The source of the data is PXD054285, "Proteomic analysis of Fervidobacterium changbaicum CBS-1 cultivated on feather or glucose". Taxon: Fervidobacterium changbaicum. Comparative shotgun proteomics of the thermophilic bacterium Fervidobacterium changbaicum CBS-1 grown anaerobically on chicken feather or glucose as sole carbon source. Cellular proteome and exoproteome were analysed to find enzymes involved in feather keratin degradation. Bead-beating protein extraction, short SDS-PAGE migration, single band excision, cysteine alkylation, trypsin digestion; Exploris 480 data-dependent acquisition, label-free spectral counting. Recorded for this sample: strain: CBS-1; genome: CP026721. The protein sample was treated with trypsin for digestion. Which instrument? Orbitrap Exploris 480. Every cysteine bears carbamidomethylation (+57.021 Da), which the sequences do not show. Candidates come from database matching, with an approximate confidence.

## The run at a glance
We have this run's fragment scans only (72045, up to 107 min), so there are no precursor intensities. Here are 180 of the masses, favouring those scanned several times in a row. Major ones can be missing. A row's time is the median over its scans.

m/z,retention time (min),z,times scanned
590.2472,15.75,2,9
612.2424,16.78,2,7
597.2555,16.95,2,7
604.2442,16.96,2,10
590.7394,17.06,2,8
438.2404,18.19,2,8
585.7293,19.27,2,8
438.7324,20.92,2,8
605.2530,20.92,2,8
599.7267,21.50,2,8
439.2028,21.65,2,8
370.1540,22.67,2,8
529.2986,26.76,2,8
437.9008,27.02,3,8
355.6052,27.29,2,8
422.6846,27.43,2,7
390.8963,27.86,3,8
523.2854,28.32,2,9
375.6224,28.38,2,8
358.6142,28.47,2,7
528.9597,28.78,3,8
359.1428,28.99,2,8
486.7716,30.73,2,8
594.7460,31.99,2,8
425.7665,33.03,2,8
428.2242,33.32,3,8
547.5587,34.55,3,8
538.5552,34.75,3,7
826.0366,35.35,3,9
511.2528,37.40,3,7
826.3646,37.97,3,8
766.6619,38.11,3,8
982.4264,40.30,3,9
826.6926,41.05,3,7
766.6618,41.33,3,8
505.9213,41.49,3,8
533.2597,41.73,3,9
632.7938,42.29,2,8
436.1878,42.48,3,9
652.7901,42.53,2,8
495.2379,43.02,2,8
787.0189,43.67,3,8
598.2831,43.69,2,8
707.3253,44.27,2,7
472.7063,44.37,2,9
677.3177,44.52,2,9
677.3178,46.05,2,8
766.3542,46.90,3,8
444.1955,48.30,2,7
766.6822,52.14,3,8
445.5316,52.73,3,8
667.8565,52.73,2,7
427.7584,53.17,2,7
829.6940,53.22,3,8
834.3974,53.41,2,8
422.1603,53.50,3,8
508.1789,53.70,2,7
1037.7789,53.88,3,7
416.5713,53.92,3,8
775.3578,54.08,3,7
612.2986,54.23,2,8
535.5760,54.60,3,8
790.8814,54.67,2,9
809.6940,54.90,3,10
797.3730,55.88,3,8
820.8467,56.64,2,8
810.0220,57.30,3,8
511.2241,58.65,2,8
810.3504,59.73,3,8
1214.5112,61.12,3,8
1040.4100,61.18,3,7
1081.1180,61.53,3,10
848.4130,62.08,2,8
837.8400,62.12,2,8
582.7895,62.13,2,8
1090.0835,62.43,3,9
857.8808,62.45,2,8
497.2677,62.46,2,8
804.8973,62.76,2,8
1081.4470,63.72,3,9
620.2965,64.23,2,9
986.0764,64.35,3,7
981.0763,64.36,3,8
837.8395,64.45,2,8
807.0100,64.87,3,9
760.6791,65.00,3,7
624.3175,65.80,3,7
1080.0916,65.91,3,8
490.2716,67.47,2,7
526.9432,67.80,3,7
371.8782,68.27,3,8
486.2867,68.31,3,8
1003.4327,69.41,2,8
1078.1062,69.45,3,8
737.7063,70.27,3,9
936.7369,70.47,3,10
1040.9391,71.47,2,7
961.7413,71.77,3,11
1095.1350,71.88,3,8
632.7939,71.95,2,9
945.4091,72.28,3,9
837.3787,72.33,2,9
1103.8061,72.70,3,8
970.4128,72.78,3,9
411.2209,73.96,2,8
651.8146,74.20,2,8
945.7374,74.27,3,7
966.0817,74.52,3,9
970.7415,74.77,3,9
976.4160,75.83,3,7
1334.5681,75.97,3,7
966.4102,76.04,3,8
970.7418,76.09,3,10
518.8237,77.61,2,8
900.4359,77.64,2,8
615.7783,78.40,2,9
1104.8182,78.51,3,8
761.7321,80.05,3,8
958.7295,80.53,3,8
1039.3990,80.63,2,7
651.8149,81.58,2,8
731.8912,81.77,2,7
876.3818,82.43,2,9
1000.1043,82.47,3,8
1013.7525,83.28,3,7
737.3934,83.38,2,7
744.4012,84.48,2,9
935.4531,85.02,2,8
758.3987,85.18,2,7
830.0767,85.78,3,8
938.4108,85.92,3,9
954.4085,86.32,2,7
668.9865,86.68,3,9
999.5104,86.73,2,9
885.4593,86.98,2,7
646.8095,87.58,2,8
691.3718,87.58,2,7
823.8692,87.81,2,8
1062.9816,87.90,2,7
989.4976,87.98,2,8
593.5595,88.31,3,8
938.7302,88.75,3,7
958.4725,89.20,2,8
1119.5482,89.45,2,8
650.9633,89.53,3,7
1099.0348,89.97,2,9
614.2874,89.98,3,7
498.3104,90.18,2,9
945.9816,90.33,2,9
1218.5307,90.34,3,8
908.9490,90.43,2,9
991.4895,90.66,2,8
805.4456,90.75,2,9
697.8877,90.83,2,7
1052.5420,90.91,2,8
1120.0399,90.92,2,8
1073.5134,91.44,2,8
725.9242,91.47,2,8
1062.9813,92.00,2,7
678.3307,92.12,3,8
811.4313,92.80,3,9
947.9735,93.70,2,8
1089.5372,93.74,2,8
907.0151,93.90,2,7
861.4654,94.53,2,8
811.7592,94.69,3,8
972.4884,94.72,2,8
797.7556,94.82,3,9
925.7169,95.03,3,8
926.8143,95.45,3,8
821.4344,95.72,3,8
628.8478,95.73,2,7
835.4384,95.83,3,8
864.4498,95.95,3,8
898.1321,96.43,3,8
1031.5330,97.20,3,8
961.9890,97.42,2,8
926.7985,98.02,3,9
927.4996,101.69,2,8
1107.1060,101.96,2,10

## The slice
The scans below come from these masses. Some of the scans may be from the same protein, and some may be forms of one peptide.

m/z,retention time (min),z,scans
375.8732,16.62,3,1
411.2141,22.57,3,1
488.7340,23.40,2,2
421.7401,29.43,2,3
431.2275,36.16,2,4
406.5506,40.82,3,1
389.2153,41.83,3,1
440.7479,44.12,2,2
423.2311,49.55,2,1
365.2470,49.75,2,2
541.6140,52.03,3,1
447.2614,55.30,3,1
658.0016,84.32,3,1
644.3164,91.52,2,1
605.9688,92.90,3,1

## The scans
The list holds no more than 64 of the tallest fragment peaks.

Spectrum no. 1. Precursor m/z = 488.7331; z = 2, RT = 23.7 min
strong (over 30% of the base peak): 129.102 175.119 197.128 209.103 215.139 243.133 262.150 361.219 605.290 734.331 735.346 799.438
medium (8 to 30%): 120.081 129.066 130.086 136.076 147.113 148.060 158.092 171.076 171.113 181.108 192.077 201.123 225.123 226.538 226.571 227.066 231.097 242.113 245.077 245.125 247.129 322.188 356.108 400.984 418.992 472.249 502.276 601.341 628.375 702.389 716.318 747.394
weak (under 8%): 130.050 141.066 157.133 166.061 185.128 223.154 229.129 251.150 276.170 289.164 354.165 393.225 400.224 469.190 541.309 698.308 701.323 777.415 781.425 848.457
Call: ELEDEVSR
Assignment confidence: 99%
Source protein: Diguanylate cyclase (CBS1_08355, A0ABX5QT80)
Ions assigned:
215.139  a2
605.290  y5
734.331  y6
175.119  y1
262.150  y2
361.219  y3
243.133  b2
716.318  y6-H2O
225.123  b2-H2O
245.077  int ED
245.125  y2-NH3
227.066  int ED-H2O
472.249  y4-H2O
158.092  y1-NH3
469.190  b4-H2O
354.165  b3-H2O

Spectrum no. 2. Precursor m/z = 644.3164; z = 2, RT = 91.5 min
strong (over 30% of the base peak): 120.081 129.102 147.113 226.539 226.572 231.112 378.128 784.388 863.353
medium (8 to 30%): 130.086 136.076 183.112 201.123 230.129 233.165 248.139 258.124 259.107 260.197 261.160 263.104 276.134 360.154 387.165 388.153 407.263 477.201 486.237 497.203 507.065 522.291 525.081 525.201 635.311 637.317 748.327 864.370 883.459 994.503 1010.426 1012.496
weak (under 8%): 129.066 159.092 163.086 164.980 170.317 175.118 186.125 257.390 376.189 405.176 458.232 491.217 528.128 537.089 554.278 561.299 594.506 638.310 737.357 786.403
Call: QFEVFDDFIK
Assignment confidence: 99%
Source protein: Diguanylate cyclase (CBS1_08355, A0ABX5QT80)
Ions assigned:
120.081  imm. F
784.388  y6
147.113  y1
863.353  b7-H2O
378.128  int FDD
129.102  y1-H2O
248.139  a2
259.107  b2-NH3
1012.496  y8
883.459  y7
388.153  b3-NH3
637.317  y5
130.086  y1-NH3
522.291  y4
258.124  b2-H2O
260.197  y2
1010.426  b8-H2O
407.263  y3
635.311  prec-H2O++
387.165  b3-H2O
233.165  int FI-CO
263.104  int FD
261.160  int FI
477.201  int VFDD
486.237  b4-H2O
748.327  b6-H2O
276.134  b2
405.176  b3
376.189  int FEV

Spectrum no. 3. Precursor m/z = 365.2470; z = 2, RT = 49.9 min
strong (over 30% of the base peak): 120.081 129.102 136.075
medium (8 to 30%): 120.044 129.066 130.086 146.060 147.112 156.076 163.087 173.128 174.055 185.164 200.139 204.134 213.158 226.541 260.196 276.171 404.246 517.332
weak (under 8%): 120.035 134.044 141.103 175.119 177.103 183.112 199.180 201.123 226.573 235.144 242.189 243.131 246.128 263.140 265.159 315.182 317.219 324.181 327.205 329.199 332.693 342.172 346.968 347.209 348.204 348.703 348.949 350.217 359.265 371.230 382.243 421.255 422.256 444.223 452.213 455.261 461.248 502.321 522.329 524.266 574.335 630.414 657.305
Call: VLLSIGK
Assignment confidence: 95%
Source protein: Diguanylate cyclase (CBS1_08355, A0ABX5QT80)
Ions assigned:
129.102  y1-H2O
185.164  a2
147.112  y1
517.332  y5
204.134  y2
130.086  y1-NH3
213.158  b2
404.246  y4
317.219  y3
630.414  y6
371.230  int LSIG

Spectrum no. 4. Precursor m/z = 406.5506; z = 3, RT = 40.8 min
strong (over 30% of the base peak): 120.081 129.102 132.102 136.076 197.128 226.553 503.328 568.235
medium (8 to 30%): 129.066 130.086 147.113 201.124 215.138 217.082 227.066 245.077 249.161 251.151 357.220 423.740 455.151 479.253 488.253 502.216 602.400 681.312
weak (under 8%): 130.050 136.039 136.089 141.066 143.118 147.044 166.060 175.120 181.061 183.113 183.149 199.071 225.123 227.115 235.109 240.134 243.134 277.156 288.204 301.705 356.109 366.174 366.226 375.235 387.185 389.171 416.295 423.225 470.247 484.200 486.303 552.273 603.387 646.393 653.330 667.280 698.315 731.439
Against scan 1, this peptide measures about 241.18 Da heavier. Recurring here: that scan's b2. Shifted by that mass: that scan's y1 to 416.295 (y3 here), y2 to 503.328 (y4 here), y3 to 602.400 (y5 here).
Call: ELEDEVSRLK
Assignment confidence: 99%
Source protein: Diguanylate cyclase (CBS1_08355, A0ABX5QT80)
Ions assigned:
129.102  y1-H2O
503.328  y4
479.253  y8-H2O++
602.400  y5
215.138  a2
147.113  y1
357.220  y6-H2O++
130.086  y1-NH3
423.740  y7++
488.253  y8++
225.123  b2-H2O
731.439  y6
243.134  b2
301.705  y5++
416.295  y3
366.226  y6++
486.303  y4-NH3

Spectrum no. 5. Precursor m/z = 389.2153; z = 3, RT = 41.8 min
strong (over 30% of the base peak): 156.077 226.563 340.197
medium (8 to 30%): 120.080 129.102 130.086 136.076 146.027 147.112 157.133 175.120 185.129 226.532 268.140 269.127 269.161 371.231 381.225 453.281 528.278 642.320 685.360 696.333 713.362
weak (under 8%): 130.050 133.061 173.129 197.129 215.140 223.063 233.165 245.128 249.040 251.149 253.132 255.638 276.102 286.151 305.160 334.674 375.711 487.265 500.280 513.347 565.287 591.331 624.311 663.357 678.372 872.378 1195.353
Call: ERIENALALH
Assignment confidence: 99%
Source protein: Diguanylate cyclase (CBS1_08355, A0ABX5QT80)
Ions assigned:
156.077  y1
340.197  y3
642.320  b5
269.161  y2
453.281  y4
157.133  int AL-CO
381.225  b3-H2O
528.278  b4
685.360  a6
696.333  b6-NH3
713.362  b6
269.127  b2-NH3
268.140  b2-H2O
185.129  int AL
286.151  b2
624.311  b5-H2O
500.280  a4
255.638  b4-H2O++
251.149  y2-H2O

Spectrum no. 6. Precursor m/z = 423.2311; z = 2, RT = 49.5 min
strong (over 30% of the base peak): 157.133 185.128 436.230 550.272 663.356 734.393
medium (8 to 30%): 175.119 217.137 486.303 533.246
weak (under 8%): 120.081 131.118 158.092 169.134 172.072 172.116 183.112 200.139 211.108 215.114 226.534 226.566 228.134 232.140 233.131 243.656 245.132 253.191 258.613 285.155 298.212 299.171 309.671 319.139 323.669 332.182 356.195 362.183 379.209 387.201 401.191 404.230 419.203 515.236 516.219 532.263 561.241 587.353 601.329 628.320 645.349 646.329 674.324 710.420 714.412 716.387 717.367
Call: MIDPLTR
Assignment confidence: 90%
Source protein: Diguanylate cyclase (CBS1_08355, A0ABX5QT80)
Ions assigned:
486.303  y4
217.137  a2
175.119  y1
601.329  y5
158.092  y1-NH3
714.412  y6
245.132  b2
243.656  y4++

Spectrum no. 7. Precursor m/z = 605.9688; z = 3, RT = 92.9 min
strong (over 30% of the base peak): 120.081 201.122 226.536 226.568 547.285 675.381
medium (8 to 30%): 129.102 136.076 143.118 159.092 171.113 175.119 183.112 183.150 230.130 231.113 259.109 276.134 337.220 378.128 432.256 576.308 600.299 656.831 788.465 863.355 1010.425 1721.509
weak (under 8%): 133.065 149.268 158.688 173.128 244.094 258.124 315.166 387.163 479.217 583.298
Against scan 2, this peptide measures about 528.27 Da heavier. The peaks in common include that scan's b2. Moved by the same mass: scan 2's y1 to 675.381 (y6 here), y2 to 788.465 (y7 here).
Call: QFEVFDDFIKDVGTR
Assignment confidence: 99%
Source protein: Diguanylate cyclase (CBS1_08355, A0ABX5QT80)
Ions assigned:
120.081  imm. F
675.381  y6
547.285  y5
432.256  y4
656.831  y11++
259.109  b2-NH3
863.355  b7-H2O
175.119  y1
788.465  y7
378.128  int FDD
276.134  b2
600.299  prec-NH3+++
1010.425  b8-H2O
583.298  y10++
387.163  b3-H2O
258.124  b2-H2O

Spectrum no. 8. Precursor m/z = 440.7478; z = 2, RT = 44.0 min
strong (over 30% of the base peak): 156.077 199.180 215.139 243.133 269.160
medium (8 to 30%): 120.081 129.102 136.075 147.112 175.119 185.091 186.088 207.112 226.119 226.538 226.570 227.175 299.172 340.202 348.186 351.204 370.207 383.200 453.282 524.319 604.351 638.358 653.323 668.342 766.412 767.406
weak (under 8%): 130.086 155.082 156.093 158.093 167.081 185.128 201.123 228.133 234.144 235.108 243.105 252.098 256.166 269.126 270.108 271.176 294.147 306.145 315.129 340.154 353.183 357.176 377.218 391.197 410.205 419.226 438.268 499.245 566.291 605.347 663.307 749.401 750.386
Relative to scan 5, this peptide measures about 285.14 Da lighter. The peaks in common include scan 5's y1, y2, y3 and y4. Moved by the same mass: scan 5's b4 to 243.133 (b2 here), b5 to 357.176 (b3 here).
Call: IENALALH
Assignment confidence: 99%
Source protein: Diguanylate cyclase (CBS1_08355, A0ABX5QT80)
Ions assigned:
156.077  y1
215.139  a2
269.160  y2
243.133  b2
370.207  int NALA
340.202  y3
299.172  int NAL
767.406  y7
638.358  y6
453.282  y4
524.319  y5
315.129  int ENA
357.176  b3
749.401  y7-H2O
256.166  int ALA
410.205  b4-H2O
750.386  y7-NH3
340.154  b3-NH3

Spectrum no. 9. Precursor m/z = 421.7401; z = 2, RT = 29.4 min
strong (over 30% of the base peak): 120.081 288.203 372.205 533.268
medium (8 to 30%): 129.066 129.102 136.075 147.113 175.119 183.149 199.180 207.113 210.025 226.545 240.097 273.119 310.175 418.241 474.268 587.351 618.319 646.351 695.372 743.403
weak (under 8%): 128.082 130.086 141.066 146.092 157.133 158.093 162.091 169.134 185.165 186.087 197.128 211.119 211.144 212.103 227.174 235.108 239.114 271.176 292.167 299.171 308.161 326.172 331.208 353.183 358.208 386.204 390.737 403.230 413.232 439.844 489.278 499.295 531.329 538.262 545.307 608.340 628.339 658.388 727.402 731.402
Call: VPLDSVGR
Assignment confidence: 99%
Source protein: Diguanylate cyclase (CBS1_08355, A0ABX5QT80)
Ions assigned:
533.268  y5
372.205  y7++
646.351  y6
175.119  y1
743.403  y7
418.241  y4
158.093  y1-NH3
628.339  y6-H2O
169.134  a2
197.128  b2
326.172  int PLD
331.208  y3

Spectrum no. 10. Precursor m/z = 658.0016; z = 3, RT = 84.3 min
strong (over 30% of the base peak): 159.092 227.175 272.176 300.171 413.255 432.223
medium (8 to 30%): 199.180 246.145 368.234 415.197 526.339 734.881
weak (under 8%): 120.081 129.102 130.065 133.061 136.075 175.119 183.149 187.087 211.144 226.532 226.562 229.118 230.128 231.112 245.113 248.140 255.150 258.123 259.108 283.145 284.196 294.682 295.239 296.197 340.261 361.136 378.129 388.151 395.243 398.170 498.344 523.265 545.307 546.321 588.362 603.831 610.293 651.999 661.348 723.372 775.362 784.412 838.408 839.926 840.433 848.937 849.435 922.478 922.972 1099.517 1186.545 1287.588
Compared with scan 7, the neutral mass is about 156.10 Da heavier. Recurring here: scan 7's y1. Moved by the same mass, divided by the ion's charge: scan 7's y4 to 588.362 (y5 here), y10++ to 661.348 (y11++ here), y11++ to 734.881 (y12++ here).
Call: QFEVFDDFIKDVGTRR
Assignment confidence: 90%
Source protein: Diguanylate cyclase (CBS1_08355, A0ABX5QT80)
Ions assigned:
734.881  y12++
120.081  imm. F
784.412  y13++
546.321  y9++
651.999  prec-H2O+++
849.435  y14++ iso1
175.119  y1
661.348  y11++
603.831  y10++
848.937  y14++
294.682  y5++
248.140  a2
588.362  y5
388.151  b3-NH3
259.108  b2-NH3
840.433  y14-NH3++
258.123  b2-H2O
839.926  y14-H2O++
922.972  y15++ iso1
922.478  y15++

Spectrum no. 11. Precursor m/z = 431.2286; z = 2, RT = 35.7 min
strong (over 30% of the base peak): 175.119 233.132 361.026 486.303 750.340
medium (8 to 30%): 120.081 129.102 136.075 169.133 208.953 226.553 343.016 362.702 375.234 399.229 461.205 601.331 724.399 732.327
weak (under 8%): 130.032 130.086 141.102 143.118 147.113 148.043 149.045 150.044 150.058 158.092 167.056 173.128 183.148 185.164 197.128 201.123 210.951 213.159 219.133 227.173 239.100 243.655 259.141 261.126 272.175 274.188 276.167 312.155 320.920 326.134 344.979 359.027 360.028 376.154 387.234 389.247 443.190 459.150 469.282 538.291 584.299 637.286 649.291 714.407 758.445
Compared with scan 6, the neutral mass is about 15.99 Da heavier. The peaks in common include that scan's y1, y4, y4++, y5 and y6. Moved by the same mass: that scan's b2 to 261.126.
Call: M(ox)IDPLTR
Assignment confidence: 99%
Source protein: Diguanylate cyclase (CBS1_08355, A0ABX5QT80)
Ions assigned:
486.303  y4
233.132  a2
175.119  y1
601.331  y5
399.229  prec-CH4SO++
312.155  b3-CH4SO
243.655  y4++
376.154  b3
158.092  y1-NH3
276.167  y2
261.126  b2
197.128  b2-CH4SO
714.407  y6
389.247  y3
469.282  y4-NH3
584.299  y5-NH3
259.141  y2-NH3

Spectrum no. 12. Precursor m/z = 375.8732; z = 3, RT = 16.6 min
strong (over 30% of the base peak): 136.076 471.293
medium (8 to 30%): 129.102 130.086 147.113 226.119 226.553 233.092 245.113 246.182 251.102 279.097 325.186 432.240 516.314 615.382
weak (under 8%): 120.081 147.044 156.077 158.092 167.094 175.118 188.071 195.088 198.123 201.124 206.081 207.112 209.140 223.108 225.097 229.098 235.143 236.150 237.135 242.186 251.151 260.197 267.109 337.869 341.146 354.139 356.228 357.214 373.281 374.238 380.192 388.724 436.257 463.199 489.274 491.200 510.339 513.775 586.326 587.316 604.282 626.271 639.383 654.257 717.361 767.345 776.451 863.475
Call: VYSHEHILK
Assignment confidence: 99%
Source protein: Diguanylate cyclase (CBS1_08355, A0ABX5QT80)
Ions assigned:
136.076  imm. Y
129.102  y1-H2O
147.113  y1
130.086  y1-NH3
432.240  y7++
235.143  a2
388.724  y6++
260.197  y2
491.200  int SHEH
380.192  int EHI
513.775  y8++
639.383  y5
510.339  y4
354.139  int SHE
242.186  y2-H2O
863.475  y7
373.281  y3

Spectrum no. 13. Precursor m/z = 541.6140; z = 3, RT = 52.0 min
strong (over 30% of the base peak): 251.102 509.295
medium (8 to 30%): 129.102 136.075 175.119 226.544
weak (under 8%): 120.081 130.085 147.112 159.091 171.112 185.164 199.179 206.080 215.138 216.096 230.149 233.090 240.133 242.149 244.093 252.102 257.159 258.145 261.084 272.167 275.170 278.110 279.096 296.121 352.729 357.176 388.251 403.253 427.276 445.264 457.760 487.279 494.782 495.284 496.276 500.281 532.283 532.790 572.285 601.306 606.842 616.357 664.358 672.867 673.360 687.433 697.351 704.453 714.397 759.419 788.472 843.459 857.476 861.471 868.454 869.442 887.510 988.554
Call: DYNELTKEELIQK
Assignment confidence: 99%
Source protein: Diguanylate cyclase (CBS1_08355, A0ABX5QT80)
Ions assigned:
251.102  a2
129.102  y1-H2O
136.075  imm. Y
258.145  y2-NH3
147.112  y1
759.419  y6
988.554  y8
275.170  y2
130.085  y1-NH3
279.096  b2
887.510  y7
495.284  y8++ iso1
257.159  y2-H2O
672.867  y11++
494.782  y8++
388.251  y3
261.084  b2-H2O
606.842  y10-H2O++
357.176  int NEL
664.358  y11-NH3++

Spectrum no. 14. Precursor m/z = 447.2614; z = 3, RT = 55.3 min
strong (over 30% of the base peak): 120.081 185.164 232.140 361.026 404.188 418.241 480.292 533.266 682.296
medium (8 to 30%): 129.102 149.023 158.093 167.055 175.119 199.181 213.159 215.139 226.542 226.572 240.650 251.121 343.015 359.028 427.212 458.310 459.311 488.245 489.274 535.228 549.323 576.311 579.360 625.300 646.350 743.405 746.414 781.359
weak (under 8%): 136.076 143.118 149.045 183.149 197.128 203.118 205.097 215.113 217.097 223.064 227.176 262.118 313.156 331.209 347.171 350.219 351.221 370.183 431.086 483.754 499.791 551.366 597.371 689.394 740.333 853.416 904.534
Compared with scan 9, this peptide measures about 497.30 Da heavier. Shared peaks include scan 9's y1, y3, y4, y5, y6 and y7.
Call: ELVRVPLDSVGR
Assignment confidence: 99%
Source protein: Diguanylate cyclase (CBS1_08355, A0ABX5QT80)
Ions assigned:
232.140  y2
480.292  b4-H2O
533.266  y5
418.241  y4
579.360  b5-H2O
175.119  y1
549.323  y10++
240.650  b4-H2O++
215.139  a2
743.405  y7
158.093  y1-NH3
646.350  y6
215.113  y2-NH3
331.209  y3
499.791  y9++
597.371  b5
Probably co-isolated: FNILLDHPSER (3+), giving b2 262.118, y4 488.245, y5 625.300, y6 740.333, y7 853.416

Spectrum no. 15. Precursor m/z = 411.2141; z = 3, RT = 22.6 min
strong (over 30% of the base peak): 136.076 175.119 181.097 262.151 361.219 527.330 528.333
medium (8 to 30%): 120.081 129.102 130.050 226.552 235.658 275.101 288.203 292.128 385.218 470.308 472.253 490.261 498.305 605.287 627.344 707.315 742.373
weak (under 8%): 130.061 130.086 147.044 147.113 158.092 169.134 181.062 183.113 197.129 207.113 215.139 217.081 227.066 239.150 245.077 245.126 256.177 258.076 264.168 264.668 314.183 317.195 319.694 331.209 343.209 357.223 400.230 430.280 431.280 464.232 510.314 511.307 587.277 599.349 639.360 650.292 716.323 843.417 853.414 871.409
Relative to scan 1, the neutral mass is about 255.17 Da heavier. The peaks in common include that scan's y1, y2, y3 and y5. Moved by the same mass: scan 1's b2 to 498.305 (b4 here).
Call: VRELEDEVSR
Assignment confidence: 99%
Source protein: Diguanylate cyclase (CBS1_08355, A0ABX5QT80)
Ions assigned:
262.151  y2
361.219  y3
175.119  y1
605.287  y5
742.373  b6
498.305  b4
490.261  y4
385.218  b3
627.344  b5
470.308  a4
472.253  y4-H2O
120.081  b2-NH3++
871.409  b7
357.223  a3
599.349  a5
245.126  y2-NH3
256.177  b2
158.092  y1-NH3
239.150  b2-NH3
587.277  y5-H2O
716.323  y6-H2O
843.417  a7
343.209  y3-H2O

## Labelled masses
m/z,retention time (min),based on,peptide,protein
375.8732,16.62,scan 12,VYSHEHILK,Diguanylate cyclase (A0ABX5QT80)
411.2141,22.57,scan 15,VRELEDEVSR,Diguanylate cyclase (A0ABX5QT80)
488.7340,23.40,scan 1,ELEDEVSR,Diguanylate cyclase (A0ABX5QT80)
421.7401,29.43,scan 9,VPLDSVGR,Diguanylate cyclase (A0ABX5QT80)
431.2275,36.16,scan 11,M(ox)IDPLTR,Diguanylate cyclase (A0ABX5QT80)
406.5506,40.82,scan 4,ELEDEVSRLK,Diguanylate cyclase (A0ABX5QT80)
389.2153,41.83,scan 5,ERIENALALH,Diguanylate cyclase (A0ABX5QT80)
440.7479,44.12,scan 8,IENALALH,Diguanylate cyclase (A0ABX5QT80)
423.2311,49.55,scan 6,MIDPLTR,Diguanylate cyclase (A0ABX5QT80)
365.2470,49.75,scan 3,VLLSIGK,Diguanylate cyclase (A0ABX5QT80)
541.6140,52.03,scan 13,DYNELTKEELIQK,Diguanylate cyclase (A0ABX5QT80)
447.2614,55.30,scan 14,ELVRVPLDSVGR,Diguanylate cyclase (A0ABX5QT80)
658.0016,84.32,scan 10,QFEVFDDFIKDVGTRR,Diguanylate cyclase (A0ABX5QT80)
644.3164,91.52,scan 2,QFEVFDDFIK,Diguanylate cyclase (A0ABX5QT80)
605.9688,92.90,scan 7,QFEVFDDFIKDVGTR,Diguanylate cyclase (A0ABX5QT80)

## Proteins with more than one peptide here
- Scans 1, 2, 3, 4, 5, 6, 7, 8, 9, 10, 11, 12, 13, 14 and 15: 14 peptides of Diguanylate cyclase (CBS1_08355, A0ABX5QT80). These scans cover residues 8-32, 52-83, 120-126, 130-141 and 164-173 of its 199 residues.